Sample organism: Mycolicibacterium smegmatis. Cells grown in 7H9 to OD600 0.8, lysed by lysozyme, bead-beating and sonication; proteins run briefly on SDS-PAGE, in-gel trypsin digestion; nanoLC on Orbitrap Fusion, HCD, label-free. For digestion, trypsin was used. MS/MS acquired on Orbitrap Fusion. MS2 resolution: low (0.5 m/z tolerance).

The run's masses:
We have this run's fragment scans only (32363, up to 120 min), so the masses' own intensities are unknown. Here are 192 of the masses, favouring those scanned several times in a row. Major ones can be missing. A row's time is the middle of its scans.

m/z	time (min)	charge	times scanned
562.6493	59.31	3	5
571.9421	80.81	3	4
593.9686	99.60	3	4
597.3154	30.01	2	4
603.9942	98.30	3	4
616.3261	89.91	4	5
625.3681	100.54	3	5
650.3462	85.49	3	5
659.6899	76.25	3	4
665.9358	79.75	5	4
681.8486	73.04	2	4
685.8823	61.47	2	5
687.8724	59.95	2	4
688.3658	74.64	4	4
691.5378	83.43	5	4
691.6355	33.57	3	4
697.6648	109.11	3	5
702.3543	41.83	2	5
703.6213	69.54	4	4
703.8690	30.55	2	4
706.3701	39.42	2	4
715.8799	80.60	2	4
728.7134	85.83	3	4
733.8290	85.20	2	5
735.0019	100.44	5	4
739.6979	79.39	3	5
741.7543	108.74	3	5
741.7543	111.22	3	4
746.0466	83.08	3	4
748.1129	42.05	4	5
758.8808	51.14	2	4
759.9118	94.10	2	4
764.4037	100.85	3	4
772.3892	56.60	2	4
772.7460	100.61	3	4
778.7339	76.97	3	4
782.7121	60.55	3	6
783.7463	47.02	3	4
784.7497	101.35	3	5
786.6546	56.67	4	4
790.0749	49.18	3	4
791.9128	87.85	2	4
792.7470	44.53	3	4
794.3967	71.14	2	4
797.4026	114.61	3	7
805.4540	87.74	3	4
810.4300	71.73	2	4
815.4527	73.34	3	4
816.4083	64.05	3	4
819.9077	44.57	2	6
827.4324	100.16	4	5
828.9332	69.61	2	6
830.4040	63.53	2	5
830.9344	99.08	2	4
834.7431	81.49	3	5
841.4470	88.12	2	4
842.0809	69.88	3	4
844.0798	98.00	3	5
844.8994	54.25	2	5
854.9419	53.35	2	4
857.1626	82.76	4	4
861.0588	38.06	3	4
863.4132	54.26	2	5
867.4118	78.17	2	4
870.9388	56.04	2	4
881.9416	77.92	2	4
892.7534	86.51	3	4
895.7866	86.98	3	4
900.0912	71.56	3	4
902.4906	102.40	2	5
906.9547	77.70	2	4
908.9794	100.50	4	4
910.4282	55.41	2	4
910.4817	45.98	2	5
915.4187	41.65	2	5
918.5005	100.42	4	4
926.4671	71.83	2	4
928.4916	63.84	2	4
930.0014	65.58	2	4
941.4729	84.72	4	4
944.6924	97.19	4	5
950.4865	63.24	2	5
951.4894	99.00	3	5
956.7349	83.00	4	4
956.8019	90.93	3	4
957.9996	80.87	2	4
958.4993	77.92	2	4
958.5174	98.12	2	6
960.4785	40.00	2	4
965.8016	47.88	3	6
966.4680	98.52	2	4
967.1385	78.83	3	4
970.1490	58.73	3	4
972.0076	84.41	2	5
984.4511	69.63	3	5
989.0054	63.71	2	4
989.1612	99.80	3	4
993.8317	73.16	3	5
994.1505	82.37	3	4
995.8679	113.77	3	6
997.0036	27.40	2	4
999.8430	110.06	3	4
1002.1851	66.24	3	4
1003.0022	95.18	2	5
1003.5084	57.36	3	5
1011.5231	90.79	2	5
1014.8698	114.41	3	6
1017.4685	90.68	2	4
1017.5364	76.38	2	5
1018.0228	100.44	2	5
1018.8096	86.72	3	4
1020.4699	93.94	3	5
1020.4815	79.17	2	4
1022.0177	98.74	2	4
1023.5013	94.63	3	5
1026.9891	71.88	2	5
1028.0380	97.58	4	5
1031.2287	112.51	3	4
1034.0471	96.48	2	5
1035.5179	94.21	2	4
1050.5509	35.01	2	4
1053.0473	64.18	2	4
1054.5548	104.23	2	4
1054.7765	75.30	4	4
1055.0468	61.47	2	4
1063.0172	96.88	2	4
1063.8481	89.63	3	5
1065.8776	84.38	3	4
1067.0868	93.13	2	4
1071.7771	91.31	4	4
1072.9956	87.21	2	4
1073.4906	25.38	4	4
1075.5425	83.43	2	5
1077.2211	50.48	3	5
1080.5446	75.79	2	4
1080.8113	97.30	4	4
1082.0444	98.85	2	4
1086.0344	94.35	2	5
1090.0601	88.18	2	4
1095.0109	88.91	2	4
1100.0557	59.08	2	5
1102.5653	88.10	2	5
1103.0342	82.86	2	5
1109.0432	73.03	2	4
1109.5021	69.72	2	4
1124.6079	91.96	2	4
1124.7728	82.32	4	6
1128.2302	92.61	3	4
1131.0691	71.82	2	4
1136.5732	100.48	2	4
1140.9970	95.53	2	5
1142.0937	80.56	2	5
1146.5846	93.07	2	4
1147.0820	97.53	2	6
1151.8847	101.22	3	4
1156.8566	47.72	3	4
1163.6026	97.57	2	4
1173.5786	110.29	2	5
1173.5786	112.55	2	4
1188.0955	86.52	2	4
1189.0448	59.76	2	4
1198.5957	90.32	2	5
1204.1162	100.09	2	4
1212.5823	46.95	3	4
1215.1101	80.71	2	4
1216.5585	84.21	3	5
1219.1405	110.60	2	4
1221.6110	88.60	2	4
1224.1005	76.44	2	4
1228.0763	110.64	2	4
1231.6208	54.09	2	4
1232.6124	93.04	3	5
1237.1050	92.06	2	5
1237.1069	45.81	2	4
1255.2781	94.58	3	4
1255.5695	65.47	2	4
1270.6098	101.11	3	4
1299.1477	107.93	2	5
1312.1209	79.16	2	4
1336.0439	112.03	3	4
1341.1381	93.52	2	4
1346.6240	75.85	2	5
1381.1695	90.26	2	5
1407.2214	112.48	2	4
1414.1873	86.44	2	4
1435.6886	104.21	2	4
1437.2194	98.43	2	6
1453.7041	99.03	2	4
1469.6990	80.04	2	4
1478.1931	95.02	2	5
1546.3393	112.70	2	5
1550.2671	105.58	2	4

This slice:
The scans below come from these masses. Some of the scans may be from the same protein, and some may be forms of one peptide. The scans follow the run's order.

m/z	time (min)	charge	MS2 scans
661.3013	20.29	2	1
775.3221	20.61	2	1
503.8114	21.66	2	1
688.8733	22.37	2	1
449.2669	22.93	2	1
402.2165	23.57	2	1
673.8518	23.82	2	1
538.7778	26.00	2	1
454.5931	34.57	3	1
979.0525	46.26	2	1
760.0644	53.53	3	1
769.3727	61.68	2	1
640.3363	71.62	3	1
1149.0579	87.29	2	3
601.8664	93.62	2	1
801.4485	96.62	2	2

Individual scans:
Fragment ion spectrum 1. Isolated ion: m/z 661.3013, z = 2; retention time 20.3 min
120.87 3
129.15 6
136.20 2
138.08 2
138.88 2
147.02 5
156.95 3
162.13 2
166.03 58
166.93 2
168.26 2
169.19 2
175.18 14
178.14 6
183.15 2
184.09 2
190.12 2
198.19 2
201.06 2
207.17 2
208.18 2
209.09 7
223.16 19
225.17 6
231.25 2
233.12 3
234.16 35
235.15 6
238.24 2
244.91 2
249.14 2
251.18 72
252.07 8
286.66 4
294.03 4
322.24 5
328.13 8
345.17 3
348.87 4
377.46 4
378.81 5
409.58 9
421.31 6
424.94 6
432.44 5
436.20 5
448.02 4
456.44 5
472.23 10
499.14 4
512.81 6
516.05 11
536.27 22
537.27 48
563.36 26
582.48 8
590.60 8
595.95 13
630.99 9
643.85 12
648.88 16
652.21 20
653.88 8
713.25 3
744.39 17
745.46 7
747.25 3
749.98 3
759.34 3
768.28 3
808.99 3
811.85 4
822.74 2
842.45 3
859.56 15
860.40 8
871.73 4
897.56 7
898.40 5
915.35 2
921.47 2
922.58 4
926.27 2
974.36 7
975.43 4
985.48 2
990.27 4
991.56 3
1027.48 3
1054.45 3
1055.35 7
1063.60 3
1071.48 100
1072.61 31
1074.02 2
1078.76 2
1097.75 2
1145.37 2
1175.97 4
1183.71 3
Likeliest peptide: IHPDDTAHMER (confidence 99%)
From: Rv3651-like N-terminal domain-containing protein (MSMEI_6005, I7GA71)
Peak labels: 1071.48 y9, 251.18 b2, 1072.61 y9 isotope, 536.27 y9++, 652.21 parent-H2O++, 223.16 a2, 744.39 y6, 175.18 y1, 595.95 y10-H2O++, 745.46 y6 isotope, 974.36 y8, 975.43 y8 isotope, 842.45 y7-NH3, 1054.45 y9-NH3, 233.12 b2-H2O

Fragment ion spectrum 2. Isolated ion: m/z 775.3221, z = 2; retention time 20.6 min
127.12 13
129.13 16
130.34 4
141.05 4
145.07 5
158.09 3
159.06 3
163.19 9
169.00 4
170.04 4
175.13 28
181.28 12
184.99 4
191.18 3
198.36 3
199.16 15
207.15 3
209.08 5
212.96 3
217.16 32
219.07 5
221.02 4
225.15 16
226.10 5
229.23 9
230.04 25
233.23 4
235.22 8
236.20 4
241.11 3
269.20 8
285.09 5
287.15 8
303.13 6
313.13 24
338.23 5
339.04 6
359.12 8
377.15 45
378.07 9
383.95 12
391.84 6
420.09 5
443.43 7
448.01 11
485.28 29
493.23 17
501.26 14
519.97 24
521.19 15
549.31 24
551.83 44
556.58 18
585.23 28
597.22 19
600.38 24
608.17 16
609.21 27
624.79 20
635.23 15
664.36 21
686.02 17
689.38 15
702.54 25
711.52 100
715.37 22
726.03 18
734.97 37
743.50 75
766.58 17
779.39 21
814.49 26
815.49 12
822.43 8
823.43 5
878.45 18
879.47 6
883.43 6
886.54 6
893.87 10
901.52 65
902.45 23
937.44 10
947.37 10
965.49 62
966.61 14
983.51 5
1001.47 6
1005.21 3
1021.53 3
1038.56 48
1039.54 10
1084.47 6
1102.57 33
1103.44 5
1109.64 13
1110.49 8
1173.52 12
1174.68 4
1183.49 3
Likeliest peptide: DNM[Oxidation]AHSVDDM[Oxidation]VQR (confidence 99%)
From: Protein translocase subunit SecA 1 (secA1, P71533)
Peak labels: 965.49 y8, 377.15 b3, 551.83 y9++, 1102.57 y9, 585.23 b5, 175.13 y1, 230.04 b2, 549.31 y4, 664.36 y5, 779.39 y6, 878.45 y7, 766.58 parent-H2O++, 966.61 y8 isotope, 501.26 b9++, 1173.52 y10, 378.07 b3 isotope, 359.12 b3-H2O, 303.13 y2, 879.47 y7 isotope, 1001.47 b9, 1084.47 y9-H2O, 1103.44 y9 isotope, 983.51 b9-H2O, 1174.68 y10 isotope, 158.09 y1-NH3

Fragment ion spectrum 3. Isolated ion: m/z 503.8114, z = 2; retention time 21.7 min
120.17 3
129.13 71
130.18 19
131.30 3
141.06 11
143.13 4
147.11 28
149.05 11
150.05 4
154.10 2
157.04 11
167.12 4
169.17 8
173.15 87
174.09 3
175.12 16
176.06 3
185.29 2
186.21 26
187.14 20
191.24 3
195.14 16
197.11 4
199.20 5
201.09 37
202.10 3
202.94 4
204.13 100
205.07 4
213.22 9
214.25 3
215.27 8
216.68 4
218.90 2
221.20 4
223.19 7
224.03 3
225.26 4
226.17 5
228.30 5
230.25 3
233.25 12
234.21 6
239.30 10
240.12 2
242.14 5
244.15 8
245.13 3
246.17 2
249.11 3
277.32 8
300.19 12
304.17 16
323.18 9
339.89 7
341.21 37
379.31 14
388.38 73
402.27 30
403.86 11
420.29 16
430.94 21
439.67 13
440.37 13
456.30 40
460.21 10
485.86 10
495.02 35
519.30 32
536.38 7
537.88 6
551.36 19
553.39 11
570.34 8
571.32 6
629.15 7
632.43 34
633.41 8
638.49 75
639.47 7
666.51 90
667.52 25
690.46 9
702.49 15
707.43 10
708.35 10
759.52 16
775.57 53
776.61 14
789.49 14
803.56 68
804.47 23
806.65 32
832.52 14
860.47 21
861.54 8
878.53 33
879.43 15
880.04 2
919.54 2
Likeliest peptide: SLVRPLHGK (confidence 99%)
From: Large ribosomal subunit protein uL2 (rplB, A0QSD4)
Peak labels: 204.13 y2, 666.51 b6, 173.15 a2, 129.13 y1-H2O, 803.56 b7, 456.30 b4, 341.21 y3, 201.09 b2, 495.02 parent-H2O++, 806.65 y7, 147.11 y1, 186.21 y2-H2O, 667.52 b6 isotope, 804.47 b7 isotope, 430.94 b8++, 860.47 b8, 551.36 y5, 789.49 y7-NH3, 832.52 a8, 300.19 b3, 403.86 y7++, 553.39 b5, 707.43 y6, 690.46 y6-NH3, 323.18 y3-H2O, 861.54 b8 isotope, 536.38 b5-NH3, 919.54 y8

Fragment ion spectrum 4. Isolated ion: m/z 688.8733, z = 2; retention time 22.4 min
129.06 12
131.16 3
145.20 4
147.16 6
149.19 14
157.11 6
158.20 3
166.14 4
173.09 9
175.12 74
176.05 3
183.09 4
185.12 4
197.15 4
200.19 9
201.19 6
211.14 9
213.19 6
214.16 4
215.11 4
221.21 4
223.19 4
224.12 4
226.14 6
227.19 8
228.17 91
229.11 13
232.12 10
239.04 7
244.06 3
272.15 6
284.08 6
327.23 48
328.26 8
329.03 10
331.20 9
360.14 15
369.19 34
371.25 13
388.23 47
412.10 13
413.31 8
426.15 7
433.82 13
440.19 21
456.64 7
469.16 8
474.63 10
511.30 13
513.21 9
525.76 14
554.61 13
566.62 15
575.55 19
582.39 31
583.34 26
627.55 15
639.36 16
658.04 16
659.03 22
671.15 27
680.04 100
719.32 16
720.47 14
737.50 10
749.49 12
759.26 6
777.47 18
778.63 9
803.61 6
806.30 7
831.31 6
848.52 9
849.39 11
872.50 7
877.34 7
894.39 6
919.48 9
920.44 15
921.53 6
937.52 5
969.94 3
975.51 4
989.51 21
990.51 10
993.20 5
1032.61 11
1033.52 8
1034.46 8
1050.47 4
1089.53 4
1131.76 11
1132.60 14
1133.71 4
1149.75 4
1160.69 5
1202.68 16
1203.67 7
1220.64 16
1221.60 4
Likeliest peptide: VQVLAEHPDGRR (confidence 99%)
From: UPF0246 protein (MSMEI_3419, I7G302)
Peak labels: 680.04 parent-H2O++, 228.17 b2, 175.12 y1, 327.23 b3, 388.23 y3, 369.19 y6++, 440.19 b4, 989.51 b9, 575.55 y10++, 777.47 b7, 639.36 y11++, 1202.68 b11, 920.44 y8-NH3, 1132.60 y10-NH3, 525.76 y9++, 433.82 y7++, 371.25 y3-NH3, 511.30 b5, 749.49 a7, 849.39 y7-NH3, 990.51 b9 isotope, 737.50 y6, 331.20 y2, 778.63 b7 isotope, 200.19 a2, 919.48 y8-H2O, 211.14 b2-NH3, 1203.67 b11 isotope, 921.53 y8-NH3 isotope, 157.11 y1-H2O, 937.52 y8, 1149.75 y10, 1133.71 y10-NH3 isotope, 1050.47 y9

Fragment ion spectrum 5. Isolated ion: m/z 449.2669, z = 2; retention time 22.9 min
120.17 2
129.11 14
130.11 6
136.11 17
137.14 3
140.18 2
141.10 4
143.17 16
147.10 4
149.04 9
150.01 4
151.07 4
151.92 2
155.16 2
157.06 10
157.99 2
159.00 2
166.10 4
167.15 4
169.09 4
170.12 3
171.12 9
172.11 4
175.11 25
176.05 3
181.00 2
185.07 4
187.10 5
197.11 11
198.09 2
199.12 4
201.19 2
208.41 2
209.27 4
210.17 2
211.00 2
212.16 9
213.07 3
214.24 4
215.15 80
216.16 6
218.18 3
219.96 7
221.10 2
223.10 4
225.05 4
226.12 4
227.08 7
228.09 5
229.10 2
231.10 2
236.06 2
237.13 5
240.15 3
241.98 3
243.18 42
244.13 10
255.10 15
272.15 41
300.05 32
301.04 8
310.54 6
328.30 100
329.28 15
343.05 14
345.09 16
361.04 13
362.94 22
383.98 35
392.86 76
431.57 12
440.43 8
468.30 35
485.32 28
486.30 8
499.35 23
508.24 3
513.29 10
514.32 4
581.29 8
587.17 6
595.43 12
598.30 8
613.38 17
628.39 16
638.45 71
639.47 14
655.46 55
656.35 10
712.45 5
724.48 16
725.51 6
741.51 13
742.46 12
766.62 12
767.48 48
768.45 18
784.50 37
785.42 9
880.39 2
Likeliest peptide: IEGIGRPR (confidence 99%)
From: L-cysteine desulfhydrase Cds1 (cds1, A0R5I5)
Peak labels: 328.30 y6++, 215.15 a2, 392.86 y7++, 638.45 y6-NH3, 655.46 y6, 767.48 y7-NH3, 243.18 b2, 272.15 y2 or a3, 784.50 y7, 468.30 y4-NH3, 300.05 b3 or y5++, 485.32 y4, 175.11 y1, 768.45 y7-NH3 isotope, 639.47 y6-NH3 isotope, 157.06 y1-H2O, 656.35 y6 isotope, 785.42 y7 isotope, 440.43 parent-H2O++, 598.30 y5 or a6, 486.30 y4 isotope, 225.05 b2-H2O

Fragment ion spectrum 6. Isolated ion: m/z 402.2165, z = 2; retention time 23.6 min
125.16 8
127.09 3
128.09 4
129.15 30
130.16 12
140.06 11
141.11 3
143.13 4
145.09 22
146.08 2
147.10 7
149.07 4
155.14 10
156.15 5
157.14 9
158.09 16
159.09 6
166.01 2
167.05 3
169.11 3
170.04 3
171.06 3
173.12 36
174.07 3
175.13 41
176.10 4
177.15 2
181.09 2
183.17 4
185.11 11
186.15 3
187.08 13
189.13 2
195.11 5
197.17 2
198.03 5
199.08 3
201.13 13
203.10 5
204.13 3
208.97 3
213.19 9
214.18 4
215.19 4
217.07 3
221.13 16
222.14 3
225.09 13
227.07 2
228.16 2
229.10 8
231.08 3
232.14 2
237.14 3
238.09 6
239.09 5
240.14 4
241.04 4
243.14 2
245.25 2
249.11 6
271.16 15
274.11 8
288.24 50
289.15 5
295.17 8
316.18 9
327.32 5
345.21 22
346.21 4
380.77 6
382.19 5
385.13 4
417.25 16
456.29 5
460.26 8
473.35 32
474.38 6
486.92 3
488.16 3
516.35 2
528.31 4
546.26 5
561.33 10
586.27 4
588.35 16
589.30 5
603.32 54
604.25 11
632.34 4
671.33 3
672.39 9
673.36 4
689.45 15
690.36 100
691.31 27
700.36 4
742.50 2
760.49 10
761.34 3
Likeliest peptide: LSGEEIR (confidence 90%)
Peak labels: 690.36 y6, 603.32 y5, 288.24 y2, 175.13 y1, 173.12 a2, 691.31 y6 isotope, 158.09 y1-NH3, 417.25 y3, 271.16 y2-NH3, 201.13 b2, 604.25 y5 isotope, 157.14 y1-H2O, 546.26 y4, 586.27 y5-NH3, 183.17 b2-H2O, 528.31 y4-H2O

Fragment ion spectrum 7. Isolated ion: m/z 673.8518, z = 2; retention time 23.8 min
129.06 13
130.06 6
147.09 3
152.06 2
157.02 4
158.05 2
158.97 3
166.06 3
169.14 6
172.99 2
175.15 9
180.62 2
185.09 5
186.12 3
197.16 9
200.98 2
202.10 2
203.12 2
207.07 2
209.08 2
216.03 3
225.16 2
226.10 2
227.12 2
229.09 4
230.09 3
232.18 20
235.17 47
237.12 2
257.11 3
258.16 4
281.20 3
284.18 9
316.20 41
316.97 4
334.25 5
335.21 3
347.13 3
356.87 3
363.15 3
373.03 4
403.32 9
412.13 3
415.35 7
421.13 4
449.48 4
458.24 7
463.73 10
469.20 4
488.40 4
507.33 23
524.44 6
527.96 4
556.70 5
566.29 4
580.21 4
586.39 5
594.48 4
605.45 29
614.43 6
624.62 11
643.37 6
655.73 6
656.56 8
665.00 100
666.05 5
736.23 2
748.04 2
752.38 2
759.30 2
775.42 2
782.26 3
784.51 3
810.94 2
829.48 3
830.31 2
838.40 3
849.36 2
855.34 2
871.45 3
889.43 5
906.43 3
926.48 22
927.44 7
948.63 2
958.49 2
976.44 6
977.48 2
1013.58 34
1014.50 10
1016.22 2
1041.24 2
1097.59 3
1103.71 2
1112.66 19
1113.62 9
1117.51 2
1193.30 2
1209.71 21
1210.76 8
Likeliest peptide: HPVSPWGKPEGR (confidence 99%)
From: Large ribosomal subunit protein uL2 (rplB, A0QSD4)
Peak labels: 665.00 parent-H2O++, 235.17 b2, 316.20 b3-H2O, 1013.58 y9, 605.45 y11++, 507.33 y9++, 926.48 y8, 1209.71 y11, 232.18 y2, 1112.66 y10, 1014.50 y9 isotope, 463.73 y8++, 175.15 y1, 1113.62 y10 isotope, 403.32 b4-H2O, 1210.76 y11 isotope, 927.44 y8 isotope, 458.24 y4, 643.37 y6, 586.39 y5, 334.25 b3, 889.43 b8, 829.48 y7, 871.45 b8-H2O, 1097.59 b10-H2O

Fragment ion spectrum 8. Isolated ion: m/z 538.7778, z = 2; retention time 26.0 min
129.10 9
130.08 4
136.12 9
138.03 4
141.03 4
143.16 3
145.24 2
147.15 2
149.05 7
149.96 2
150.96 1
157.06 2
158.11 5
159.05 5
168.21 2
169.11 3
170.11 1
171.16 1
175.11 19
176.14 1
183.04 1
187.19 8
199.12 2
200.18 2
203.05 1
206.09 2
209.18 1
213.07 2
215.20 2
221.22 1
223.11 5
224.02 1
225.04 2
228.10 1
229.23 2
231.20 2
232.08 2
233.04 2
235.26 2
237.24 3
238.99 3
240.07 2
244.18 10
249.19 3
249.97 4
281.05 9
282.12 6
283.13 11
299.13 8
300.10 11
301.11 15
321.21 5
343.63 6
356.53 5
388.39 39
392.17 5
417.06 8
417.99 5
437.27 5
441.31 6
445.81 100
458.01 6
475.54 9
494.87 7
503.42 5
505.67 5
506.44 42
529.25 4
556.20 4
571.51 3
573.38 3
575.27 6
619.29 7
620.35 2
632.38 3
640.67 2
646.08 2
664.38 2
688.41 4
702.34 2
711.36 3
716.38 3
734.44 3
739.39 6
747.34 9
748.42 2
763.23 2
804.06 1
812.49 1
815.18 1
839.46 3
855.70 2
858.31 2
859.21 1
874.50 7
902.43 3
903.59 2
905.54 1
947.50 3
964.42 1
Likeliest peptide: ADDRIPAYR (confidence 99%)
From: UPF0246 protein (MSMEI_3419, I7G302)
Peak labels: 445.81 y7++, 506.44 y4, 388.39 y6++, 175.11 y1, 136.12 Y immonium, 187.19 b2, 619.29 y5, 739.39 b7, 321.21 y2-NH3, 159.05 a2, 392.17 y3-NH3, 158.11 y1-NH3, 169.11 b2-H2O, 902.43 b8, 620.35 y5 isotope

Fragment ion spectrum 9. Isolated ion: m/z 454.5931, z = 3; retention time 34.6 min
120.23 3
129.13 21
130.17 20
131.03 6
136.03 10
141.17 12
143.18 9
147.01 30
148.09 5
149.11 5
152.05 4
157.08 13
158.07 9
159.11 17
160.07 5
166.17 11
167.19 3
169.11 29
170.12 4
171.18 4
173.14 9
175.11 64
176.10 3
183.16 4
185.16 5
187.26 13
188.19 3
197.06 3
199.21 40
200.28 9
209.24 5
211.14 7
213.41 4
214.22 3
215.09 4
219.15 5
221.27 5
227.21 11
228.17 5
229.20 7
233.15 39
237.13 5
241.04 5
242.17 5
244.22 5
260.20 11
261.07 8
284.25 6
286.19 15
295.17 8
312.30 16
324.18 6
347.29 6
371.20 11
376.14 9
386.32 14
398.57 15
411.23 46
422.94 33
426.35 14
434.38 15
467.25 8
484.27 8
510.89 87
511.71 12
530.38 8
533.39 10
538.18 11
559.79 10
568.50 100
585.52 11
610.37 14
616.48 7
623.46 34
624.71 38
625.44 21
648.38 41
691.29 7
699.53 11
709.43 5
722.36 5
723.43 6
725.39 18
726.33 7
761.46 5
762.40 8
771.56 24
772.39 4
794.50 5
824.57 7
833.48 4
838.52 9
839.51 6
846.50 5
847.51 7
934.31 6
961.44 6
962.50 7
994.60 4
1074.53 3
Likeliest peptide: ILDGLARPDVHR (confidence 99%)
From: Rv3651-like N-terminal domain-containing protein (MSMEI_6005, I7GA71)
Peak labels: 568.50 y10++, 510.89 y9++, 175.11 y1, 411.23 y3, 199.21 a2, 624.71 y11++, 623.46 y5, 312.30 y2, 157.08 y1-H2O or y2++, 227.21 b2, 585.52 b11-H2O++, 295.17 y2-NH3, 209.24 b2-H2O

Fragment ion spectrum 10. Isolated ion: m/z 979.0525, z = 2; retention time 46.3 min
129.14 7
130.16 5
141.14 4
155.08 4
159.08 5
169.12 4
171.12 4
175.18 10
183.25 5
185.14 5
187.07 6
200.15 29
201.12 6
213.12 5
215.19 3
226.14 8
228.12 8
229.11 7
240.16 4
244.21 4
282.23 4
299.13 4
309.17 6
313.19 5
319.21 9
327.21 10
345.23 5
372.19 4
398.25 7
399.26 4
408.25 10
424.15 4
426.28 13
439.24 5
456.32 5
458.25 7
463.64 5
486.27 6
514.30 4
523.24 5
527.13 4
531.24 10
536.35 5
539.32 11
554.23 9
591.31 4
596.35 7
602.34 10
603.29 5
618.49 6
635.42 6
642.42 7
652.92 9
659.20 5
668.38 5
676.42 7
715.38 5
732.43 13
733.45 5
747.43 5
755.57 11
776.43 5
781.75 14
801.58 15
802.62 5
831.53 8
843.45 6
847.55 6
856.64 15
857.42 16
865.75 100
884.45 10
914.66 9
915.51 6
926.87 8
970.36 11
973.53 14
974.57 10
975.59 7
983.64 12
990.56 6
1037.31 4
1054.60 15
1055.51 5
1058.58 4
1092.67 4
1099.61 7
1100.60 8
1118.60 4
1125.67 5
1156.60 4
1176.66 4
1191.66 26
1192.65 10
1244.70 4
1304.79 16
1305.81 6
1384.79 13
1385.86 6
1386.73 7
Likeliest peptide: NIPAGTVIHAVELRPGGGAK (confidence 99%)
From: Large ribosomal subunit protein uL2 (rplB, A0QSD4)
Peak labels: 865.75 y18++, 200.15 a2 or y2-H2O, 1191.66 y12, 1304.79 y13, 856.64 y18-H2O++, 1054.60 y11, 781.75 y16++, 983.64 y10, 970.36 parent-H2O++, 755.57 y8, 974.57 b10, 1192.65 y12 isotope, 884.45 y9, 554.23 b6, 652.92 y13++, 228.12 b2, 642.42 y7, 975.59 b10 isotope, 596.35 y12++, 129.14 y1-H2O, 486.27 y6, 635.42 b7-H2O, 1305.81 y13 isotope, 536.35 b6-H2O, 1055.51 y11 isotope, 372.19 y5-NH3

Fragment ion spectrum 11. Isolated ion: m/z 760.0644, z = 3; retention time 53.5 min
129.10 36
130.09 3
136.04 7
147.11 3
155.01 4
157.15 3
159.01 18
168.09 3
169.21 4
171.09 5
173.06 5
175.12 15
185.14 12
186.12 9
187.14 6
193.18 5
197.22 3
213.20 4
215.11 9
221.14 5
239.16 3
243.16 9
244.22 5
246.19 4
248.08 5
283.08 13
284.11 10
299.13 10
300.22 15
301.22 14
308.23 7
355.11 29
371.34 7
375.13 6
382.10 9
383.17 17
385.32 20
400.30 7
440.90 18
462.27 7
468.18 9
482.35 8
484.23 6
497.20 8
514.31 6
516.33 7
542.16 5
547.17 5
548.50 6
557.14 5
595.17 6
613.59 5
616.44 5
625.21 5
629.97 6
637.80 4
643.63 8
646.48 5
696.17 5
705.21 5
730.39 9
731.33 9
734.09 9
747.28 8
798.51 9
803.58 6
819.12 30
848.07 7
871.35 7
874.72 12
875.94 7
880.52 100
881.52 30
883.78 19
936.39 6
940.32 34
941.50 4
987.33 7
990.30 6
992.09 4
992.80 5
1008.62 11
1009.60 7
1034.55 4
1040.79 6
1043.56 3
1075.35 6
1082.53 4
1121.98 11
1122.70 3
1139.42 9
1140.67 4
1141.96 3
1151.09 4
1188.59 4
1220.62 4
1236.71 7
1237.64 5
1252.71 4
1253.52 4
Likeliest peptide: QGDVIESGANADIKPGNNLPLR (confidence 99%)
From: Large ribosomal subunit protein uL2 (rplB, A0QSD4)
Peak labels: 880.52 y8, 940.32 y18++, 881.52 y8 isotope, 819.12 y16++, 385.32 y3, 883.78 y17++, 440.90 y8++, 383.17 b4-NH3, 175.12 y1, 283.08 b3-H2O, 874.72 y17-H2O++, 1008.62 y9, 382.10 b4-H2O, 747.28 y14++, 1009.60 y9 isotope, 400.30 b4, 1236.71 y11, 1237.64 y11 isotope, 168.09 b2-H2O, 157.15 y1-H2O

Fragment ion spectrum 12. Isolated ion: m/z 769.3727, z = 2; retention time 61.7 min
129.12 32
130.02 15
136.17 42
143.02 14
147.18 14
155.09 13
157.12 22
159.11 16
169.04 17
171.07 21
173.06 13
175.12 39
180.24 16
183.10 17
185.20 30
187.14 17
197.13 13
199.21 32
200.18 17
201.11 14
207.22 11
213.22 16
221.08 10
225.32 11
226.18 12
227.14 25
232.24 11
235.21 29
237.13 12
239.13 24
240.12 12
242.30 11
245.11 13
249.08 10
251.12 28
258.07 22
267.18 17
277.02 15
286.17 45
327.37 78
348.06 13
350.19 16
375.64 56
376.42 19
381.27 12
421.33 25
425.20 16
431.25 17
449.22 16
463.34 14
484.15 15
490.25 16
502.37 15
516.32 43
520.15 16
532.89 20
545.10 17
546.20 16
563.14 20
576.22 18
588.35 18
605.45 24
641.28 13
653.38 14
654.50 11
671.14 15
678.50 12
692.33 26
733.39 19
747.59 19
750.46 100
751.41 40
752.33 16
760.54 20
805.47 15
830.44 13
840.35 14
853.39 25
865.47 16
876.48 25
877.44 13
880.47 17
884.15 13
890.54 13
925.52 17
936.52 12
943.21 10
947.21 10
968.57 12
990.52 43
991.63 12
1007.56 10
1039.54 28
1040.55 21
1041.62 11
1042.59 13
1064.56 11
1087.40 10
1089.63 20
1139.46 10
Likeliest peptide: VADYVNALSDDVEK (confidence 99%)
From: Protein translocase subunit SecA 1 (secA1, P71533)
Peak labels: 286.17 b3, 990.52 y9, 136.17 Y immonium, 129.12 y1-H2O, 692.33 y6, 876.48 y8, 605.45 y5, 171.07 b2, 760.54 parent-H2O++, 1089.63 y10, 733.39 b7, 431.25 b4-H2O, 449.22 b4, 490.25 y4, 805.47 y7, 147.18 y1, 877.44 y8 isotope, 991.63 y9 isotope

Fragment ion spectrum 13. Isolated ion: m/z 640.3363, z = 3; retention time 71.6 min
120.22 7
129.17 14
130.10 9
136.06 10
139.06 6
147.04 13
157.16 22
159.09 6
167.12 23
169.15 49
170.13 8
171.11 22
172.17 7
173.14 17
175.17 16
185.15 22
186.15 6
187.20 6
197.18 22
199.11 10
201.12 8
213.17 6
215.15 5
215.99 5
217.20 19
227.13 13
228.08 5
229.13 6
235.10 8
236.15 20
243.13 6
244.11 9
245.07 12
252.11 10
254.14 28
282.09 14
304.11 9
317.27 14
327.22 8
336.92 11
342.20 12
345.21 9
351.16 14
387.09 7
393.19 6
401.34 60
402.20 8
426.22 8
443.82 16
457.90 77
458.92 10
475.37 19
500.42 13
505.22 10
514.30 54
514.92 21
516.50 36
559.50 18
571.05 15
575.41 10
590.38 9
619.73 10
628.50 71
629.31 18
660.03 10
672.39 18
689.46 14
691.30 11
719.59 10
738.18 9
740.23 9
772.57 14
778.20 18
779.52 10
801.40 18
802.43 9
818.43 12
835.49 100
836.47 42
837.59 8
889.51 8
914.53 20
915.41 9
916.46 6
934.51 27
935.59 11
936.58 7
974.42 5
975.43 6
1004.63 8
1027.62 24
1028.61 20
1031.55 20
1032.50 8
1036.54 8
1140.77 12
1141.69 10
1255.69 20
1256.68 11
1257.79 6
Likeliest peptide: FLGLDVGVILSGMTPDER (confidence 90%)
From: Protein translocase subunit SecA 1 (secA1, P71533)
Peak labels: 457.90 b9++, 401.34 b8++, 514.30 b10++, 516.50 y4, 1027.62 b10, 157.16 y1-H2O, 1028.61 b10 isotope, 914.53 b9, 801.40 b8 or y15++, 175.17 y1, 304.11 y2, 915.41 b9 isotope, 243.13 b2-H2O

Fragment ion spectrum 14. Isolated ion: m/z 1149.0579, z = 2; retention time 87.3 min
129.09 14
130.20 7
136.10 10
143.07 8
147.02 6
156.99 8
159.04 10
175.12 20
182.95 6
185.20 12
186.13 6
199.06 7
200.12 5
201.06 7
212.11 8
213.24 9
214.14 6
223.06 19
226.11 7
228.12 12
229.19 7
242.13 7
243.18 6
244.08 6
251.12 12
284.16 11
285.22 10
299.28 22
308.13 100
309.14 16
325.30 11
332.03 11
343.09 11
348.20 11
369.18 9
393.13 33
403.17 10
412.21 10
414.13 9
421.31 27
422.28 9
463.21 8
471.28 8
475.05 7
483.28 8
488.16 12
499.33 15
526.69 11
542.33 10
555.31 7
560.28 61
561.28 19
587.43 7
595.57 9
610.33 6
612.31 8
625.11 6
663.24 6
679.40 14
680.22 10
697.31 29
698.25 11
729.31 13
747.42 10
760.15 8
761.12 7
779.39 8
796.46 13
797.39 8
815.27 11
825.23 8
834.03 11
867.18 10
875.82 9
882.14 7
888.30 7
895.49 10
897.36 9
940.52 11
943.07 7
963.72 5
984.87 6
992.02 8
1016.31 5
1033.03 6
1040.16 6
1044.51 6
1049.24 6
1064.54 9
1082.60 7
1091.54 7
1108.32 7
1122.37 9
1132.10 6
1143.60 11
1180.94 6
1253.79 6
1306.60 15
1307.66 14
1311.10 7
Likeliest peptide: SYGLIEDNVYTFVVHPDSNK (confidence 99%)
From: Large ribosomal subunit protein uL23 (rplW, A0QSD3)
Peak labels: 308.13 b3, 560.28 y5, 393.13 a4, 697.31 y6, 421.31 b4, 561.28 y5 isotope, 223.06 a2, 1306.60 y11, 1307.66 y11 isotope, 129.09 y1-H2O, 796.46 y7, 251.12 b2, 698.25 y6 isotope, 348.20 y3, 1143.60 y10, 895.49 y8, 403.17 b4-H2O, 136.10 Y immonium, 422.28 b4 isotope, 463.21 y4, 779.39 y7-NH3, 797.39 y7 isotope, 147.02 y1, 663.24 b6

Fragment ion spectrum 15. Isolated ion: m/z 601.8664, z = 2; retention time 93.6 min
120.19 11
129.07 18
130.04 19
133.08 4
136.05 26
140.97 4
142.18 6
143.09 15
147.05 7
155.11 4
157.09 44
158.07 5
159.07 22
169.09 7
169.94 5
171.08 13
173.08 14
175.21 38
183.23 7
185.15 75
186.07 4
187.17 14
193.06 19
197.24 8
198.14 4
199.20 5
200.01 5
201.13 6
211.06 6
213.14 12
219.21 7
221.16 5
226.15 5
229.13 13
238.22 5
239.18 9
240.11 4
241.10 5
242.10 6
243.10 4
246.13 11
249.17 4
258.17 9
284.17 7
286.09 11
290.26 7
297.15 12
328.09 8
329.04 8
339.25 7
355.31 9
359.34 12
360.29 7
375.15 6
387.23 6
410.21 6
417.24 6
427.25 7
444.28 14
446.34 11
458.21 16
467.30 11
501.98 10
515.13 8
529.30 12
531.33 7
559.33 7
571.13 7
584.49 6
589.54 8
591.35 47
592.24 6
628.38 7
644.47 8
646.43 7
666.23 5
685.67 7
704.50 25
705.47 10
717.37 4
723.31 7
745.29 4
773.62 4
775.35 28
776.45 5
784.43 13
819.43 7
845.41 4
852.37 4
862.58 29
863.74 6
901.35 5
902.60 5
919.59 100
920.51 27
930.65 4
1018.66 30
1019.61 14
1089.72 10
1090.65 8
Likeliest peptide: LAVGSALFGLVR (confidence 99%)
From: UPF0246 protein (MSMEI_3419, I7G302)
Peak labels: 919.59 y9, 185.15 b2, 591.35 y5, 157.09 a2, 175.21 y1, 1018.66 y10, 862.58 y8, 920.51 y9 isotope, 704.50 y6, 444.28 y4, 1019.61 y10 isotope, 120.19 F immonium, 705.47 y6 isotope, 1089.72 y11, 1090.65 y11 isotope, 284.17 b3, 387.23 y3, 410.21 b5-H2O, 592.24 y5 isotope, 863.74 y8 isotope

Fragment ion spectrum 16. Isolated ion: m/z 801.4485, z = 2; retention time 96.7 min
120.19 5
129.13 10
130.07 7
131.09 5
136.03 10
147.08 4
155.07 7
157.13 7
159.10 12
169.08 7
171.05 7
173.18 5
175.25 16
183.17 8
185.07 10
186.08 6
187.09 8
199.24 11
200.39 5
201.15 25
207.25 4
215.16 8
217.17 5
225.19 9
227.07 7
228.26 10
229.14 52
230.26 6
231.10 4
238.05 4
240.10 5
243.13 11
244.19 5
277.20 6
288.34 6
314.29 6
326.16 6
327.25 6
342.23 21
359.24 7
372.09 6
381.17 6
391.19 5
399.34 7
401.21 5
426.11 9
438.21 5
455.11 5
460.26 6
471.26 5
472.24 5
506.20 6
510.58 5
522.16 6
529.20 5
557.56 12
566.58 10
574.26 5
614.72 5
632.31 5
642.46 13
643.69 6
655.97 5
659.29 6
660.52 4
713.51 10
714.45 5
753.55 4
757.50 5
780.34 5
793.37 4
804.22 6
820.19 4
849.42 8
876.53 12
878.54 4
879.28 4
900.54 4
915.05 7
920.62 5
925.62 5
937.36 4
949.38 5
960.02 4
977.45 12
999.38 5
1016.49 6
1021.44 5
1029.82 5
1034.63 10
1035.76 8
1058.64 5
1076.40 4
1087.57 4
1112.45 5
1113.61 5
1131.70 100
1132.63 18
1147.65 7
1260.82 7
Likeliest peptide: VELEPGTYAGLLALR (confidence 99%)
From: Rv3651-like N-terminal domain-containing protein (MSMEI_6005, I7GA71)
Peak labels: 1131.70 y11, 229.14 b2, 201.15 a2, 342.23 b3, 1132.63 y11 isotope, 175.25 y1, 642.46 y6, 876.53 y8, 557.56 y11-H2O++, 977.45 y9, 1034.63 y10, 566.58 y11++, 713.51 y7, 136.03 Y immonium, 1035.76 y10 isotope, 157.13 y1-H2O, 1260.82 y12, 359.24 y3, 288.34 y2, 314.29 a3, 714.45 y7 isotope, 471.26 b4

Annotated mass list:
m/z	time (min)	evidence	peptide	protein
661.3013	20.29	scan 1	IHPDDTAHMER	Rv3651-like N-terminal domain-containing protein (I7GA71)
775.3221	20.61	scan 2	DNM[Oxidation]AHSVDDM[Oxidation]VQR	secA1
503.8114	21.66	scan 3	SLVRPLHGK	rplB
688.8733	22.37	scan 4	VQVLAEHPDGRR	UPF0246 protein (I7G302)
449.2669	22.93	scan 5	IEGIGRPR	cds1
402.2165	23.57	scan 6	LSGEEIR	-
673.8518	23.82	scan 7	HPVSPWGKPEGR	rplB
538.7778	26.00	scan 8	ADDRIPAYR	UPF0246 protein (I7G302)
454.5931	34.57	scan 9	ILDGLARPDVHR	Rv3651-like N-terminal domain-containing protein (I7GA71)
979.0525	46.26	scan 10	NIPAGTVIHAVELRPGGGAK	rplB
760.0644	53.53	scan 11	QGDVIESGANADIKPGNNLPLR	rplB
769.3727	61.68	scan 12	VADYVNALSDDVEK	secA1
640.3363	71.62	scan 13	FLGLDVGVILSGMTPDER	secA1
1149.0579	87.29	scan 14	SYGLIEDNVYTFVVHPDSNK	rplW
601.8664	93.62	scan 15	LAVGSALFGLVR	UPF0246 protein (I7G302)
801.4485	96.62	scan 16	VELEPGTYAGLLALR	Rv3651-like N-terminal domain-containing protein (I7GA71)

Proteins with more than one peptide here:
- Scans 1, 9 and 16: 3 peptides of Rv3651-like N-terminal domain-containing protein (MSMEI_6005, I7GA71). These scans cover residues 224-235, 268-278 and 311-325 of its 338 residues.
- Scans 2, 12 and 13: 3 peptides of Protein translocase subunit SecA 1 (secA1, P71533). These scans cover residues 20-33, 145-162 and 185-197 of its 953 residues.
- Scans 3, 7, 10 and 11: 4 peptides of Large ribosomal subunit protein uL2 (rplB, A0QSD4). These scans cover residues 32-40, 113-154 and 245-256 of its 278 residues.
- Scans 4, 8 and 15: 3 peptides of UPF0246 protein (MSMEI_3419, I7G302). These scans cover residues 108-128 and 182-193 of its 248 residues.